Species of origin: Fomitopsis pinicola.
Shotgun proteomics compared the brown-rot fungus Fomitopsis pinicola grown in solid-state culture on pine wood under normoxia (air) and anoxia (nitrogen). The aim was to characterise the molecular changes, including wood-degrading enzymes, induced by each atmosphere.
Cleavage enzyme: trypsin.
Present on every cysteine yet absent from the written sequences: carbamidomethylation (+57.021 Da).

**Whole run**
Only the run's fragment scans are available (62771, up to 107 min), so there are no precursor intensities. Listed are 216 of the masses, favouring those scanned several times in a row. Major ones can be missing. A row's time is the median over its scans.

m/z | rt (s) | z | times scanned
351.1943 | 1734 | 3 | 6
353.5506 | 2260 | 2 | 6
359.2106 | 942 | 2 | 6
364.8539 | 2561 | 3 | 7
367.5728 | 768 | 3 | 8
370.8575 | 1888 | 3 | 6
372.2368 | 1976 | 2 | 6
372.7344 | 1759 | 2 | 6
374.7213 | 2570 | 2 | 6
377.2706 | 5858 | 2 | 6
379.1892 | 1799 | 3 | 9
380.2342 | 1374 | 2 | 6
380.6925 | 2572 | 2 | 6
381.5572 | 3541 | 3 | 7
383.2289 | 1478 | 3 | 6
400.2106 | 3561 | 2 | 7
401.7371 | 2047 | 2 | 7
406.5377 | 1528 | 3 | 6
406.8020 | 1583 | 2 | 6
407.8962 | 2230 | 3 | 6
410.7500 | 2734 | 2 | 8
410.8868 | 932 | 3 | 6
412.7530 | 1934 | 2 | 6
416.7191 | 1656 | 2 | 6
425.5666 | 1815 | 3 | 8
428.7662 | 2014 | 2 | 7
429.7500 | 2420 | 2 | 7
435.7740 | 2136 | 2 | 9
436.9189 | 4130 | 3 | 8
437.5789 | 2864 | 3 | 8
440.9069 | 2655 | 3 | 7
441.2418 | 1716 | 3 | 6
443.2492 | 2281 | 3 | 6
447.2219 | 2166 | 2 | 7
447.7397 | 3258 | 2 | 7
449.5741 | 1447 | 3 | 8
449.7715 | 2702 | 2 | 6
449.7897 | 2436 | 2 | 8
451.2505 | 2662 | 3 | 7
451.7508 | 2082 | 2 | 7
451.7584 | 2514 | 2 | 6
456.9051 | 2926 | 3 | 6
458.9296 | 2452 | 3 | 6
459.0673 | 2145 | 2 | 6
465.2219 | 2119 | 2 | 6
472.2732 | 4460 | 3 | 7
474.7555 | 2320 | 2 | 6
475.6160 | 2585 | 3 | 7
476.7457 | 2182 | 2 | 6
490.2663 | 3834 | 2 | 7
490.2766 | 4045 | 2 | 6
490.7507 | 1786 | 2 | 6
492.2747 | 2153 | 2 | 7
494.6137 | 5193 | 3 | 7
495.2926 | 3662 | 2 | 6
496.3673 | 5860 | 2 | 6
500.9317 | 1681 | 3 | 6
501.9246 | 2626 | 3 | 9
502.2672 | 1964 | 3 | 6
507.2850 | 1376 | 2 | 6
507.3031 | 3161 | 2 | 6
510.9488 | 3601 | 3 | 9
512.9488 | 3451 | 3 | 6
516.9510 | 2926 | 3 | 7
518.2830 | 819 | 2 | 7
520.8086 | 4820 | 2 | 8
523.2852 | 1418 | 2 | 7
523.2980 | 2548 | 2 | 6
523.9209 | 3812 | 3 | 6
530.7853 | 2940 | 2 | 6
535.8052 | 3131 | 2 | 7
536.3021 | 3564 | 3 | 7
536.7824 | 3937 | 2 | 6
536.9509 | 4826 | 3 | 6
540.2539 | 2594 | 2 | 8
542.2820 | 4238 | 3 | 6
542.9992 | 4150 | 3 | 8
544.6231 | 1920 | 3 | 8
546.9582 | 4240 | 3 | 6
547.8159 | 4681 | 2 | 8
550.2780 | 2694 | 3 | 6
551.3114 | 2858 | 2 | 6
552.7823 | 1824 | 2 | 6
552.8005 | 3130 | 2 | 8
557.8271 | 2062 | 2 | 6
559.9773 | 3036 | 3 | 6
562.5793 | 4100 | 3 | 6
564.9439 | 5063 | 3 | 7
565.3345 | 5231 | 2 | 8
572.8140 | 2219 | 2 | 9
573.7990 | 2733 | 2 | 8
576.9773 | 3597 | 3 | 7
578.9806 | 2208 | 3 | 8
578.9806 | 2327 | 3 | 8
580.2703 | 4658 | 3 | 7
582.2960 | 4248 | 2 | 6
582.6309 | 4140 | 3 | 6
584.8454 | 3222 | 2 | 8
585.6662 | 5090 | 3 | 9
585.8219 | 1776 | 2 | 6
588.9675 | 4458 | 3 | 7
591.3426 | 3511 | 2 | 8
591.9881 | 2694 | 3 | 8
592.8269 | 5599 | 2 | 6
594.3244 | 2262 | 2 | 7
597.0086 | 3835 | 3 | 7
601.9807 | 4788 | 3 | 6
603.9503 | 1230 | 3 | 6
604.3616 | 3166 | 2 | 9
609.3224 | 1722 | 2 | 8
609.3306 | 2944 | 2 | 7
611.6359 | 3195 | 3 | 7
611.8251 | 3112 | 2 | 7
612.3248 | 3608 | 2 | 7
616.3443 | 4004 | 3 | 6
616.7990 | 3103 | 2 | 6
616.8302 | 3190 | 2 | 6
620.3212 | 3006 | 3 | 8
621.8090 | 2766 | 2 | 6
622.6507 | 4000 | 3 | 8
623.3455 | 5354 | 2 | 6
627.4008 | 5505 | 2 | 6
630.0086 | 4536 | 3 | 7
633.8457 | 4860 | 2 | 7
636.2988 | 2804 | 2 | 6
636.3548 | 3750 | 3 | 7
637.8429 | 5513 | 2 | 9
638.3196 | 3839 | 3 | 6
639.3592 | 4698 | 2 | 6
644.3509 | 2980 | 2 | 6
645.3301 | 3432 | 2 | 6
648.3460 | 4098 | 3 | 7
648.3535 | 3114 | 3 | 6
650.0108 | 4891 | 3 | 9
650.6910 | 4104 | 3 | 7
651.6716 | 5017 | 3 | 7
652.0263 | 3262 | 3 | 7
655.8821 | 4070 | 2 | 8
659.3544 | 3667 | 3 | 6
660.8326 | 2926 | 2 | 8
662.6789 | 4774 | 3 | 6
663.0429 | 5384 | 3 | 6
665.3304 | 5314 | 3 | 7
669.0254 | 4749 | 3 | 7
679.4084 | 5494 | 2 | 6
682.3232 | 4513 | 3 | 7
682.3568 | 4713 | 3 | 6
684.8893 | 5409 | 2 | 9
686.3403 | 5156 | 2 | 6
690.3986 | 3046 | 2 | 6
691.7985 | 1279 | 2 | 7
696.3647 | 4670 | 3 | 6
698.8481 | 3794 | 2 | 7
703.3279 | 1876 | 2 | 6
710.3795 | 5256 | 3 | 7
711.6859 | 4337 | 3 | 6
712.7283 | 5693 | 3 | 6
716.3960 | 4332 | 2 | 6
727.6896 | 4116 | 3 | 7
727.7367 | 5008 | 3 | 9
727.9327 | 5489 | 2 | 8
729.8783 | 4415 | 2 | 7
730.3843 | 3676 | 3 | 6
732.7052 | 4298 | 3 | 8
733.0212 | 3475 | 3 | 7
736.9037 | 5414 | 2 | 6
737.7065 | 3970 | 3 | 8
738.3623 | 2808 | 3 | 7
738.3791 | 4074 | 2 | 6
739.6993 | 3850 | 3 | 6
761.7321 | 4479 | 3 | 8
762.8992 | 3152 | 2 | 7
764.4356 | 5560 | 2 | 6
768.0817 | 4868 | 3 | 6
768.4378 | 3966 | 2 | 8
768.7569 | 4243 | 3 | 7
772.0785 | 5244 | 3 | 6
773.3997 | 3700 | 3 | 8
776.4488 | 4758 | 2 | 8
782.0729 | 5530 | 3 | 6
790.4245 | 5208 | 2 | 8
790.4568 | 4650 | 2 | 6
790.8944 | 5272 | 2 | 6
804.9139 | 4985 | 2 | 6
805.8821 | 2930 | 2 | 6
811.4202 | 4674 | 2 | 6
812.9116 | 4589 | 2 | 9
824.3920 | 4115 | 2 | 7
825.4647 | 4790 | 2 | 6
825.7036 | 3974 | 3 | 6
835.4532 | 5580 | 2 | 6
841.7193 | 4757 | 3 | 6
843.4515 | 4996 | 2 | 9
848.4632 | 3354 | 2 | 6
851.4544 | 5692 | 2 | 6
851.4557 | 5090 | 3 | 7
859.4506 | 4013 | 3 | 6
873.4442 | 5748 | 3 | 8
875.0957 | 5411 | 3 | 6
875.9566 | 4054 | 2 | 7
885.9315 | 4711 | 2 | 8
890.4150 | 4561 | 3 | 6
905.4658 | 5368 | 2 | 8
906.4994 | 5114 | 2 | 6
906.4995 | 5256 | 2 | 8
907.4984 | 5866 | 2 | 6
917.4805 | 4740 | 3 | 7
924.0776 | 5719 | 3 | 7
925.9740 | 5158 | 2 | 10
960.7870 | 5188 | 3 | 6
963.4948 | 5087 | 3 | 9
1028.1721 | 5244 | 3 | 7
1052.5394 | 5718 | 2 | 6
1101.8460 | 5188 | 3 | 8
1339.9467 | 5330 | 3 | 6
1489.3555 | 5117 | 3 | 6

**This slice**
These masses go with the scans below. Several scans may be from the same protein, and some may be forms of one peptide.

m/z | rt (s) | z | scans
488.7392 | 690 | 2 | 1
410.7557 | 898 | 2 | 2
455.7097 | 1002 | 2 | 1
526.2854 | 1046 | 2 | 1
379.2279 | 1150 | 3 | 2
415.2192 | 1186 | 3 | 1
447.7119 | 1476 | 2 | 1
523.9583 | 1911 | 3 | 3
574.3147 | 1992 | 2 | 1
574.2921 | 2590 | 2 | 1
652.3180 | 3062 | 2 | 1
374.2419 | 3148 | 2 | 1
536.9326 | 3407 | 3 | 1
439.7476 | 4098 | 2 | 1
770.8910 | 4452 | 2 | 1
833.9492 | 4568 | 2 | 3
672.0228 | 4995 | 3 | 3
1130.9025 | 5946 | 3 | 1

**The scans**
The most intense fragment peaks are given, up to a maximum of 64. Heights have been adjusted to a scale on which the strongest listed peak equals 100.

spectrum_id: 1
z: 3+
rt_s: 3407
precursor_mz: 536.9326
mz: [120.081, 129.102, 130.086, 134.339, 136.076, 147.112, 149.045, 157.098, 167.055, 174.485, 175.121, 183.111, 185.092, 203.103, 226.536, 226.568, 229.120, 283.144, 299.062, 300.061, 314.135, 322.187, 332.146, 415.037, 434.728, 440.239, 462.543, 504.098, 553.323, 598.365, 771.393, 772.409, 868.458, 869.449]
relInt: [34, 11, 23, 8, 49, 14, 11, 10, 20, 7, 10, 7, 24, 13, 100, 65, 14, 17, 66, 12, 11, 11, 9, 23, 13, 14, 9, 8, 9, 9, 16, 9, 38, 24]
Interpreted peaks: y1 +R = 175.12; y4 +AHG = 440.24; y5 +I = 553.32; y7 +SM = 771.39; y8 +P = 868.46; y8++ = 434.73; b2 +TT = 203.10; b3 +E = 332.15; b2-H2O = 185.09; b3-H2O = 314.14; int. IAH = 322.19; immonium F = 120.08; immonium Y = 136.08
Interpretation: TTEVYFPSMIAHGR
Estimated probability: 99%
Protein: Glycoside hydrolase family 5 C-terminal domain-containing protein (FOMPIDRAFT_151051, S8FUX8, Fomitopsis schrenkii)

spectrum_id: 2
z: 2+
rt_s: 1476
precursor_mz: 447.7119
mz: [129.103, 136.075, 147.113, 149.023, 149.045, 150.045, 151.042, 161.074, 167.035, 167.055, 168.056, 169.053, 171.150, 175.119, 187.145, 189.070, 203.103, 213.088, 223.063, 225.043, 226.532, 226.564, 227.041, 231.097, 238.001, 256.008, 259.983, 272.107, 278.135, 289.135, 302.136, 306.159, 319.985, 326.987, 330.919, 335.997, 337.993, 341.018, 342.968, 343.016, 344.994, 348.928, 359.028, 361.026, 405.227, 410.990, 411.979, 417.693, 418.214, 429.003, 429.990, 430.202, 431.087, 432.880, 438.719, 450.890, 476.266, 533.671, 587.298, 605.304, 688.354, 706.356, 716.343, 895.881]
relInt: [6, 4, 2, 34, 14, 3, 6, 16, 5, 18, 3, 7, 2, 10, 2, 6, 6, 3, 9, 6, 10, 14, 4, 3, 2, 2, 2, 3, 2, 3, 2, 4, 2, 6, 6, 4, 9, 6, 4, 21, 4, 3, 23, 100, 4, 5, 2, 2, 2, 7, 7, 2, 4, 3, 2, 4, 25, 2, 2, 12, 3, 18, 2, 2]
Interpreted peaks: y1 +R = 175.12; y2 +M = 306.16; y3 +V = 405.23; y4 +A = 476.27; y5 +E = 605.30; y6 +T = 706.36; b2 +GM = 189.07; y2-NH3 = 289.14; y5-H2O = 587.30; b3-H2O = 272.11; a2 = 161.07; int. TEA = 302.14
Interpretation: GMTEAVMR
Estimated probability: 99%
Protein: 2,4-dienoyl-CoA reductase [(3E)-enoyl-CoA-producing] (FOMPIDRAFT_161638, S8DT14, Fomitopsis schrenkii)

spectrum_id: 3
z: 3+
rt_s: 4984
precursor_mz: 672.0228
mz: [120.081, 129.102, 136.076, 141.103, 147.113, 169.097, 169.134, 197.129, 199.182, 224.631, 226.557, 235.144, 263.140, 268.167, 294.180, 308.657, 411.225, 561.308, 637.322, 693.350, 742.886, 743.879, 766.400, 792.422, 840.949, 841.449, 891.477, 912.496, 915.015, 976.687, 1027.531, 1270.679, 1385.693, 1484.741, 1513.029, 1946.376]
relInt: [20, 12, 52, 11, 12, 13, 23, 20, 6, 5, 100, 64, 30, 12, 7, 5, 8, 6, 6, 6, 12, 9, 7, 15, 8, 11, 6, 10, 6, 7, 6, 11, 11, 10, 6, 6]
Interpreted peaks: y1 +K = 147.11; y2 +F = 294.18; y5 +DDI = 637.32; y7 +FK = 912.50; y11 = 1270.68; y12 +D = 1385.69; y12++ = 693.35; y13++ +V = 742.89; y14++ +V = 792.42; y15++ +P = 840.95; b2 +YV = 263.14; y1-H2O = 129.10; a2 = 235.14; int. AP-CO = 141.10; int. AP = 169.10; int. PV-CO = 169.13; int. PV = 197.13; int. VAP = 268.17; int. PVVD = 411.23; immonium F = 120.08; immonium Y = 136.08; y15++ iso1 = 841.45
Interpretation: YVAPVVDSSAIFKDDIFK
Estimated probability: 99%
Protein: 2,4-dienoyl-CoA reductase [(3E)-enoyl-CoA-producing] (FOMPIDRAFT_161638, S8DT14, Fomitopsis schrenkii)

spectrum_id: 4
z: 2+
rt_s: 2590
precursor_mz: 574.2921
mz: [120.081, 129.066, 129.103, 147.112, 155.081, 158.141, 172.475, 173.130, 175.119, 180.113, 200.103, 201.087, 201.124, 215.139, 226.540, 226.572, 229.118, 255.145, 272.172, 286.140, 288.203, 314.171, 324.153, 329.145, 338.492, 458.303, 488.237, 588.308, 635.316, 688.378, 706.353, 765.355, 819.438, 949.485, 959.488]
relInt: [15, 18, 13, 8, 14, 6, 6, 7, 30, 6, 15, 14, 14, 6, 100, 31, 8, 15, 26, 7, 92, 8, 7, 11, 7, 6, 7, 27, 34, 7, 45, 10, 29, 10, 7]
Interpreted peaks: y1 +R = 175.12; y2 +P = 272.17; y5 +FSE = 635.32; y6 +A = 706.35; y7 +L = 819.44; b2 +AG = 129.07; b3 +A = 200.10; b4 +E = 329.15; y2-NH3 = 255.15; int. AEL = 314.17; immonium F = 120.08
Interpretation: AGAELAFSEPR
Estimated probability: 99%
Protein: NAD(+) diphosphatase (FOMPIDRAFT_1045958, S8G361, Fomitopsis schrenkii)

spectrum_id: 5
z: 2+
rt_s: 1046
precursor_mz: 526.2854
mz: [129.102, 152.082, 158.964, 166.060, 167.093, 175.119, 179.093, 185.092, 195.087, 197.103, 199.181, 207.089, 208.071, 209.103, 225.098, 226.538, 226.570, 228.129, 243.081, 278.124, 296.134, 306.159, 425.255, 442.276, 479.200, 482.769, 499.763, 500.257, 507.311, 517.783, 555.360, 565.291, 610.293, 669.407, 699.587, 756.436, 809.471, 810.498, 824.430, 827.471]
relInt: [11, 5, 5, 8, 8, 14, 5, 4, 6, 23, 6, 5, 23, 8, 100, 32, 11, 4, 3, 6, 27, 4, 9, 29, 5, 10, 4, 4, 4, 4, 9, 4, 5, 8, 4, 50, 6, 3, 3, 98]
Interpreted peaks: y1 +R = 175.12; y4 +PLG = 442.28; y5 +I = 555.36; y6 +N = 669.41; y7 +S = 756.44; y8 +A = 827.47; y9++ +H = 482.77; b2 +SH = 225.10; b3 +A = 296.13; b6 +SNI = 610.29; y4-NH3 = 425.26; b2-H2O = 207.09; b3-H2O = 278.12; b5-H2O = 479.20; a2 = 197.10; int. HA = 209.10
Interpretation: SHASNIPLGR
Estimated probability: 99%
Protein: 2,4-dienoyl-CoA reductase [(3E)-enoyl-CoA-producing] (FOMPIDRAFT_161638, S8DT14, Fomitopsis schrenkii)

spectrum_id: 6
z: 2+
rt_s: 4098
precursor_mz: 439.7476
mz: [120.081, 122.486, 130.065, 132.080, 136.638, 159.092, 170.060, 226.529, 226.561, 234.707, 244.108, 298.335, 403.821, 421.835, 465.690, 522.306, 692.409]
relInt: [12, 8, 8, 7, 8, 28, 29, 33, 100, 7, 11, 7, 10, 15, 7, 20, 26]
Interpreted peaks: y4 = 522.31; y6 +GL = 692.41; b2 +WG = 244.11; immonium F = 120.08; immonium W = 159.09
Interpretation: WGLTFVR
Estimated probability: 98%
Protein: Glycoside hydrolase family 5 C-terminal domain-containing protein (FOMPIDRAFT_151051, S8FUX8, Fomitopsis schrenkii)

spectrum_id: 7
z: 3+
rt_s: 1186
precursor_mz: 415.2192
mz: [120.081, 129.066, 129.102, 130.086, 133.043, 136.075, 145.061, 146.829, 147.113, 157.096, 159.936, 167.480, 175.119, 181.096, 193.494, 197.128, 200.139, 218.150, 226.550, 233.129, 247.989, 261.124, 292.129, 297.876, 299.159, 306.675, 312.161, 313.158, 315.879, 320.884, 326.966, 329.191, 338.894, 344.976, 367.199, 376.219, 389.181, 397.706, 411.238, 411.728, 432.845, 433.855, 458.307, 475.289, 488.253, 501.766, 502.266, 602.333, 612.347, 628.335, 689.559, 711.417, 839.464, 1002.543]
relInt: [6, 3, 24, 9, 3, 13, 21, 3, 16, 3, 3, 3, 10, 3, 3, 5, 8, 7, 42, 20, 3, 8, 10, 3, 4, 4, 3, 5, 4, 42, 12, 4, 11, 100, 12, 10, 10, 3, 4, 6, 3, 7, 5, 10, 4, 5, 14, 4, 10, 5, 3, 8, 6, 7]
Interpreted peaks: y1 +K = 147.11; y2 +A = 218.15; y4 +SA = 376.22; y5 +V = 475.29; y6 +H = 612.35; y6++ = 306.68; y7 +V = 711.42; y8 +Q = 839.46; y9 +Y = 1002.54; y9++ = 501.77; y10+++ +P = 367.20; b2 +GS = 145.06; y1-H2O = 129.10; y1-NH3 = 130.09; y2-H2O = 200.14; y8-H2O++ = 411.24; y8-NH3++ = 411.73; int. PYQ = 389.18; int. PYQV = 488.25; immonium Y = 136.08
Interpretation: GSPYQVHVSAAK
Estimated probability: 99%
Protein: 2,4-dienoyl-CoA reductase [(3E)-enoyl-CoA-producing] (FOMPIDRAFT_161638, S8DT14, Fomitopsis schrenkii)

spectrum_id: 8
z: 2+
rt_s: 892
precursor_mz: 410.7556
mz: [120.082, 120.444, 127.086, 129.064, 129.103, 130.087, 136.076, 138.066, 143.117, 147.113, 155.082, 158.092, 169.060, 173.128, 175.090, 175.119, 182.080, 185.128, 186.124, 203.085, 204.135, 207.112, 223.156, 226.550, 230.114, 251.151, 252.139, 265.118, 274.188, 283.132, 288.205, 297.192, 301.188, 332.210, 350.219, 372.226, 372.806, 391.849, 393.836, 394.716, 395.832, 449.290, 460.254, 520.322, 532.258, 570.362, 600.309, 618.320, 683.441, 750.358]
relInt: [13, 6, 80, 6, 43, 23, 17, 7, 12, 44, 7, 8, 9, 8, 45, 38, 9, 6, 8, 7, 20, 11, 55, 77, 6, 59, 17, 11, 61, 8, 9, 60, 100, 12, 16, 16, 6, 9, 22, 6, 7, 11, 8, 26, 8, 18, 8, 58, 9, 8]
Interpreted peaks: y1 +K = 147.11; y2 +G = 204.14; y3 +P = 301.19; y4 +A = 372.23; y6 +VV = 570.36; y7 +L = 683.44; b2 +HL = 251.15; b3 +V = 350.22; b4 +V = 449.29; b5 +A = 520.32; y1-H2O = 129.10; y1-NH3 = 130.09; y2-H2O = 186.12; b3-H2O = 332.21; a2 = 223.16
Interpretation: HLVVAPGK
Estimated probability: 99%
Protein: Zn-dependent exopeptidase (FOMPIDRAFT_47054, S8FBQ5, Fomitopsis schrenkii)

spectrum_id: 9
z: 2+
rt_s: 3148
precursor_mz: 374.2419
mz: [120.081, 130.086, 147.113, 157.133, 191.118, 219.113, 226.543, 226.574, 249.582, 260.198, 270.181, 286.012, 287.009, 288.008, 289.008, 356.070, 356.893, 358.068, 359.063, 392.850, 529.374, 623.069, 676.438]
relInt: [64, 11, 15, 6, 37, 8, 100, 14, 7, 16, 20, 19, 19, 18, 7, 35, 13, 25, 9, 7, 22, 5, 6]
Interpreted peaks: y1 +K = 147.11; y2 +L = 260.20; y5 +GVL = 529.37; y6 +F = 676.44; b2 +AF = 219.11; y1-NH3 = 130.09; a2 = 191.12; int. GVL = 270.18; immonium F = 120.08
Interpretation: AFGVLLK
Estimated probability: 98%
Protein: Zn-dependent exopeptidase (FOMPIDRAFT_47054, S8FBQ5, Fomitopsis schrenkii)

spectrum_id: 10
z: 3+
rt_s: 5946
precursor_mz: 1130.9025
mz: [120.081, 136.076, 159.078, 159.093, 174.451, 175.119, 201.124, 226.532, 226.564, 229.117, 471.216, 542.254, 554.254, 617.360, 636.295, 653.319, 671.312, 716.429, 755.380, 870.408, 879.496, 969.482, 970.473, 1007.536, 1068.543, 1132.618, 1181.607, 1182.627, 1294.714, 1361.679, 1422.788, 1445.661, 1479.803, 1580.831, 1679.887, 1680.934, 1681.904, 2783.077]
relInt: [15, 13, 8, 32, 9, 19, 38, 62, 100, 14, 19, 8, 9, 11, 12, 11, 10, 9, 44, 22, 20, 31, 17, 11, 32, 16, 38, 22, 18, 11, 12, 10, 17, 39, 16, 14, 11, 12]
Interpreted peaks: y1 +R = 175.12; y7 = 755.38; y8 +D = 870.41; y9 +V = 969.48; y10 +V = 1068.54; y12 +II = 1294.71; y13 +Q = 1422.79; y14 +G = 1479.80; y15 +T = 1580.83; y16 +V = 1679.89; b2 +DI = 229.12; b5 +GNA = 471.22; b11 = 1181.61; b6-H2O = 554.25; b7-H2O = 653.32; a2 = 201.12; int. AS = 159.08; immonium F = 120.08; immonium Y = 136.08; immonium W = 159.09
Interpretation: DIGNATVYLFSDAASWVTGQIIVVDGGSEHLR
Estimated probability: 90%
Protein: 2,4-dienoyl-CoA reductase [(3E)-enoyl-CoA-producing] (FOMPIDRAFT_161638, S8DT14, Fomitopsis schrenkii)

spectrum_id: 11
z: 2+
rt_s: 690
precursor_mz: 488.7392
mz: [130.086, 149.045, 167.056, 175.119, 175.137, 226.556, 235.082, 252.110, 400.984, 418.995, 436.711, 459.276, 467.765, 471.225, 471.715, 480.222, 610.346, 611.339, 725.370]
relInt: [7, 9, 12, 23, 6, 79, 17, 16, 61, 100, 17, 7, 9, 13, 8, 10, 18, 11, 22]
Interpreted peaks: y1 +R = 175.12; y6 = 610.35; y7 +D = 725.37; b2 +NH = 252.11; b2-NH3 = 235.08; p-NH3++ = 480.22
Interpretation: NHDGHVAAR
Estimated probability: 90%
Protein: Ribosomal protein L21e (FOMPIDRAFT_1024264, S8E7S7, Fomitopsis schrenkii)

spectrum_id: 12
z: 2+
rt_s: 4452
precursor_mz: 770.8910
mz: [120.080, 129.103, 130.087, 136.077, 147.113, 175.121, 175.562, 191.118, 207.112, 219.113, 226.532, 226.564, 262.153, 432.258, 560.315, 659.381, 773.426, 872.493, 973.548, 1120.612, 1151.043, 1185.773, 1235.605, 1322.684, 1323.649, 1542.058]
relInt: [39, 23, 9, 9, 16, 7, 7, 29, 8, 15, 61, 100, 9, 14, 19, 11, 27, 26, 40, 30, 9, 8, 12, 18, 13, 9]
Interpreted peaks: y1 +R = 175.12; y2 +S = 262.15; y4 +GL = 432.26; y5 +Q = 560.32; y6 +V = 659.38; y7 +N = 773.43; y8 +V = 872.49; y9 +T = 973.55; y10 +F = 1120.61; y12 +SD = 1322.68; b2 +AF = 219.11; a2 = 191.12; immonium F = 120.08
Interpretation: AFSDFTVNVQGLSR
Estimated probability: 99%
Protein: Glycoside hydrolase family 5 C-terminal domain-containing protein (FOMPIDRAFT_151051, S8FUX8, Fomitopsis schrenkii)

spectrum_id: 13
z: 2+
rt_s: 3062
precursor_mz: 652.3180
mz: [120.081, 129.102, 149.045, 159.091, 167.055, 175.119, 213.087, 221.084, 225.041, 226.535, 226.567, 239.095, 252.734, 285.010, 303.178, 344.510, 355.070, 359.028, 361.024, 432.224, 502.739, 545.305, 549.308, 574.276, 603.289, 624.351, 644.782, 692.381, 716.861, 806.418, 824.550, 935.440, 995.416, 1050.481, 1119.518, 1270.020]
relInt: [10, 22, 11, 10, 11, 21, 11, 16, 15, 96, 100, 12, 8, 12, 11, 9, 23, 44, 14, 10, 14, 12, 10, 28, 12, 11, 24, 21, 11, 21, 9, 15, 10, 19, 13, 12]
Interpreted peaks: y1 +R = 175.12; y2 +Q = 303.18; y3 +E = 432.22; y4 +L = 545.31; y5 +F = 692.38; y6 +N = 806.42; y7 +E = 935.44; y8 +D = 1050.48; y9++ +P = 574.28; a2 = 129.10; immonium F = 120.08
Interpretation: VGPDENFLEQR
Estimated probability: 99%
Protein: Sorting nexin MVP1 (DAEQUDRAFT_763450, A0A165SGR0, Daedalea quercina)

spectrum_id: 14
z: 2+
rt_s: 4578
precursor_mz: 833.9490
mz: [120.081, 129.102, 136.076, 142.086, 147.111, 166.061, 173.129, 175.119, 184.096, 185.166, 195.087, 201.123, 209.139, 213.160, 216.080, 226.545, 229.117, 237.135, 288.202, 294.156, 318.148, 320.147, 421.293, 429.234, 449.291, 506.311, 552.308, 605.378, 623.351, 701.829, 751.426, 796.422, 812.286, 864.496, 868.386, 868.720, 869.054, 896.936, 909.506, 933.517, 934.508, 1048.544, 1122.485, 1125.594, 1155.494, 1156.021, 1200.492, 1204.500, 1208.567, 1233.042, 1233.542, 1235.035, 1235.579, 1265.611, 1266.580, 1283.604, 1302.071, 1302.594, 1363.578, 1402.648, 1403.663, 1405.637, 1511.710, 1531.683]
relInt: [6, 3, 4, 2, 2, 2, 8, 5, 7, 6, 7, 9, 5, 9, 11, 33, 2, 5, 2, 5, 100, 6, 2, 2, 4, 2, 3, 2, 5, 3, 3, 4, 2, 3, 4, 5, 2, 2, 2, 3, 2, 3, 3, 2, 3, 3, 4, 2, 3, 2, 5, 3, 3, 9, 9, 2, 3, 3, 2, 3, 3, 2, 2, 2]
Interpreted peaks: y1 +K = 147.11; y7 = 796.42; y8 +L = 909.51; y10 +DT = 1125.59; b2 +TV = 201.12; b4 +ID = 429.23; y1-H2O = 129.10; a2 = 173.13; immonium Y = 136.08
Interpretation: TVIDIDTLGTYNTIK
Estimated probability: 90%
Protein: 2,4-dienoyl-CoA reductase [(3E)-enoyl-CoA-producing] (FOMPIDRAFT_161638, S8DT14, Fomitopsis schrenkii)

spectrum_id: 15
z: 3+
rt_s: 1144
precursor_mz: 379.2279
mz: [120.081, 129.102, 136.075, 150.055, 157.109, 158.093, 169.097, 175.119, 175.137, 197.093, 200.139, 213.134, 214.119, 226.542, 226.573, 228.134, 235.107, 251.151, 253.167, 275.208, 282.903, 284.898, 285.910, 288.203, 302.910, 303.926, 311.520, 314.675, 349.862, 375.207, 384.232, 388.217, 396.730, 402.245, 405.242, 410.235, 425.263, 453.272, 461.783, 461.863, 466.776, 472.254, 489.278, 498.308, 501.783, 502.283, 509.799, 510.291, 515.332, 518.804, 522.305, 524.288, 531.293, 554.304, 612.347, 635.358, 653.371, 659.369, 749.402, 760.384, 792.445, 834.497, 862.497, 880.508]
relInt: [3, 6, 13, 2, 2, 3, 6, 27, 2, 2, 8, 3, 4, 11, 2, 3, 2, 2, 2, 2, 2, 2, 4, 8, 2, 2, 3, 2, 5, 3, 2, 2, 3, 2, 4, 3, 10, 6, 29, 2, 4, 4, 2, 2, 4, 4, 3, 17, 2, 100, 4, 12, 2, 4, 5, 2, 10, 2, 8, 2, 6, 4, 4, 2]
Interpreted peaks: y1 +R = 175.12; y2 +I = 288.20; y3 +H = 425.26; y3++ = 213.13; y4 +E = 554.30; y5 +V = 653.37; y6++ +R = 405.24; y7++ +I = 461.78; y8++ +N = 518.80; b2 +VN = 214.12; y1-H2O = 157.11; y1-NH3 = 158.09; y5-H2O = 635.36; y6-NH3 = 792.45; y6-NH3++ = 396.73; y7-NH3++ = 453.27; y8-H2O++ = 509.80; y8-NH3++ = 510.29; b2-NH3 = 197.09; int. NI-CO = 200.14; int. NI = 228.13; int. HI = 251.15
Interpretation: VNIRVEHIR
Estimated probability: 99%
Protein: Ribosomal protein L21e (FOMPIDRAFT_1024264, S8E7S7, Fomitopsis schrenkii)

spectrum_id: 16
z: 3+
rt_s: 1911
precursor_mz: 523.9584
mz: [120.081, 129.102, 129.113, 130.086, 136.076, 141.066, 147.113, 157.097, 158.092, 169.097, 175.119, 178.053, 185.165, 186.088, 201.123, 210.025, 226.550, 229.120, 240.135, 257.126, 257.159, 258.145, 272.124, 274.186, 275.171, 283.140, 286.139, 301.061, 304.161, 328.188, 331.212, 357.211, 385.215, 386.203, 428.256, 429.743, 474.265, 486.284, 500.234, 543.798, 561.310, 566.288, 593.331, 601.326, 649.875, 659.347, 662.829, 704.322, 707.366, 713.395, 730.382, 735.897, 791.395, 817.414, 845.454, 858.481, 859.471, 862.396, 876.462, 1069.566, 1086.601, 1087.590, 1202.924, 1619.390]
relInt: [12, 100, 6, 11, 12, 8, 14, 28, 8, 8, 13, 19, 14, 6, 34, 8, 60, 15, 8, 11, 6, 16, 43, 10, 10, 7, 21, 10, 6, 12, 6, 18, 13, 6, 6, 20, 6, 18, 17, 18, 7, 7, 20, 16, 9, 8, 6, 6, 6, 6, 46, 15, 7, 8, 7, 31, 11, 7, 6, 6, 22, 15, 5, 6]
Interpreted peaks: y1 +K = 147.11; y2 +Q = 275.17; y4 +AQ = 474.27; y6 +NA = 659.35; y7 +A = 730.38; y8 +K = 858.48; y8++ = 429.74; y9++ +I = 486.28; y10 +D = 1086.60; y10++ = 543.80; y11++ +V = 593.33; y12++ +I = 649.88; y14++ +GD = 735.90; b2 +VG = 157.10; b3 +D = 272.12; y1-NH3 = 130.09; y2-H2O = 257.16; y2-NH3 = 258.15; y3-NH3 = 386.20; y4-NH3++ = 229.12; y10-NH3 = 1069.57; a2 = 129.10; int. AN-CO = 158.09; int. AN = 186.09; int. QQ = 257.13; int. GDI = 286.14; int. DIV = 328.19; int. DIK = 357.21
Interpretation: VGDIVDIKANAAQQK
Estimated probability: 99%
Protein: Ribosomal protein L21e (FOMPIDRAFT_1024264, S8E7S7, Fomitopsis schrenkii)

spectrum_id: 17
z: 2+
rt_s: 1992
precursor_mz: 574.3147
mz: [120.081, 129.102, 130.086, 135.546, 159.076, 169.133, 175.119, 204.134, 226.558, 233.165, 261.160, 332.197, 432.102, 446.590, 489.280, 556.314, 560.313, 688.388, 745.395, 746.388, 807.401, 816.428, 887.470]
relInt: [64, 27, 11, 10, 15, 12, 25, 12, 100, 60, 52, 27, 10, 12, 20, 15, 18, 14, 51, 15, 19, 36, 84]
Interpreted peaks: y1 +R = 175.12; y5 = 489.28; y6 +A = 560.31; y9 +GGA = 745.40; y10 +A = 816.43; y11 +A = 887.47; b2 +FL = 261.16; b3 +A = 332.20; a2 = 233.17; immonium F = 120.08
Interpretation: FLAAGGAAGAVSR
Estimated probability: 99%
Protein: EF-hand domain-containing protein (FOMPIDRAFT_149969, S8EKC6, Fomitopsis schrenkii)

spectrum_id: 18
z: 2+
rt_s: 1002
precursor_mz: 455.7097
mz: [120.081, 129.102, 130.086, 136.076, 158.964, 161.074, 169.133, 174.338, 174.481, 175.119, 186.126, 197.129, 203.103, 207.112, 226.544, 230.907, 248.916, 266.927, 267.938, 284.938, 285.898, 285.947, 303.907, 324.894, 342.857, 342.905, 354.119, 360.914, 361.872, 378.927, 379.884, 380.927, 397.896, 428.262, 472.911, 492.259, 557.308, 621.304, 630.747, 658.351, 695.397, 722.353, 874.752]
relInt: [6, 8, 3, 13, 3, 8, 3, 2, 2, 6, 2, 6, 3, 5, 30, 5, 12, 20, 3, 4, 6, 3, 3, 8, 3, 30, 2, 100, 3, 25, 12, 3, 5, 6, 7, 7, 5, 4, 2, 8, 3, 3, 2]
Against scan 2, this peptide measures about 16.00 Da heavier. Shared peaks include scan 2's y1. Shifted by that mass: scan 2's y4 to 492.26, y5 to 621.30, y6 to 722.35.
Interpreted peaks: y1 +R = 175.12; y4 +AVM(ox) = 492.26; y5 +E = 621.30; y6 +T = 722.35; y4-CH4SO = 428.26; y5-CH4SO = 557.31; y6-CH4SO = 658.35; a2 = 161.07
Interpretation: GMTEAVM(ox)R
Estimated probability: 90%
Protein: 2,4-dienoyl-CoA reductase [(3E)-enoyl-CoA-producing] (FOMPIDRAFT_161638, S8DT14, Fomitopsis schrenkii)

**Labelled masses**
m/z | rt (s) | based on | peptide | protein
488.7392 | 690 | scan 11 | NHDGHVAAR | Ribosomal protein L21e (S8E7S7)
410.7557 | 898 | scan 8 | HLVVAPGK | Zn-dependent exopeptidase (S8FBQ5)
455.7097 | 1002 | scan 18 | GMTEAVM(ox)R | 2,4-dienoyl-CoA reductase [(3E)-enoyl-CoA-producing] (S8DT14)
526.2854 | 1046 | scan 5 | SHASNIPLGR | 2,4-dienoyl-CoA reductase [(3E)-enoyl-CoA-producing] (S8DT14)
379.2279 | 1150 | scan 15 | VNIRVEHIR | Ribosomal protein L21e (S8E7S7)
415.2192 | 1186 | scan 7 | GSPYQVHVSAAK | 2,4-dienoyl-CoA reductase [(3E)-enoyl-CoA-producing] (S8DT14)
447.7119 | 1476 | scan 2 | GMTEAVMR | 2,4-dienoyl-CoA reductase [(3E)-enoyl-CoA-producing] (S8DT14)
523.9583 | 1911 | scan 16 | VGDIVDIKANAAQQK | Ribosomal protein L21e (S8E7S7)
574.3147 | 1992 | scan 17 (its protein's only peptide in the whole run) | FLAAGGAAGAVSR | EF-hand domain-containing protein (S8EKC6) (rests on one peptide)
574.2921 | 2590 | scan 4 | AGAELAFSEPR | NAD(+) diphosphatase (S8G361)
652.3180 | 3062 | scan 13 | VGPDENFLEQR | Sorting nexin MVP1 (A0A165SGR0)
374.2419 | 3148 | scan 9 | AFGVLLK | Zn-dependent exopeptidase (S8FBQ5)
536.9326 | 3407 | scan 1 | TTEVYFPSMIAHGR | Glycoside hydrolase family 5 C-terminal domain-containing protein (S8FUX8)
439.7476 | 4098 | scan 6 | WGLTFVR | Glycoside hydrolase family 5 C-terminal domain-containing protein (S8FUX8)
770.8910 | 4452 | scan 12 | AFSDFTVNVQGLSR | Glycoside hydrolase family 5 C-terminal domain-containing protein (S8FUX8)
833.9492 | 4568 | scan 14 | TVIDIDTLGTYNTIK | 2,4-dienoyl-CoA reductase [(3E)-enoyl-CoA-producing] (S8DT14)
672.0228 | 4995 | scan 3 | YVAPVVDSSAIFKDDIFK | 2,4-dienoyl-CoA reductase [(3E)-enoyl-CoA-producing] (S8DT14)
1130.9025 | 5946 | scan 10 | DIGNATVYLFSDAASWVTGQIIVVDGGSEHLR | 2,4-dienoyl-CoA reductase [(3E)-enoyl-CoA-producing] (S8DT14)

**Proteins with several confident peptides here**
- Scans 1, 6 and 12: 3 peptides of Glycoside hydrolase family 5 C-terminal domain-containing protein (FOMPIDRAFT_151051, S8FUX8, Fomitopsis schrenkii). These scans cover residues 126-132, 479-492 and 689-702 of its 787 residues.
- Scans 2, 3, 5, 7, 10, 14 and 18: 6 peptides of 2,4-dienoyl-CoA reductase [(3E)-enoyl-CoA-producing] (FOMPIDRAFT_161638, S8DT14, Fomitopsis schrenkii). These scans cover residues 6-23, 39-46, 128-142, 166-177, 221-230 and 236-267 of its 291 residues.
- Scans 8 and 9: 2 peptides of Zn-dependent exopeptidase (FOMPIDRAFT_47054, S8FBQ5, Fomitopsis schrenkii). These scans cover residues 364-370 and 718-725 of its 770 residues.
- Scans 11, 15 and 16: 3 peptides of Ribosomal protein L21e (FOMPIDRAFT_1024264, S8E7S7, Fomitopsis schrenkii). These scans cover residues 36-50, 89-97 and 112-120 of its 160 residues.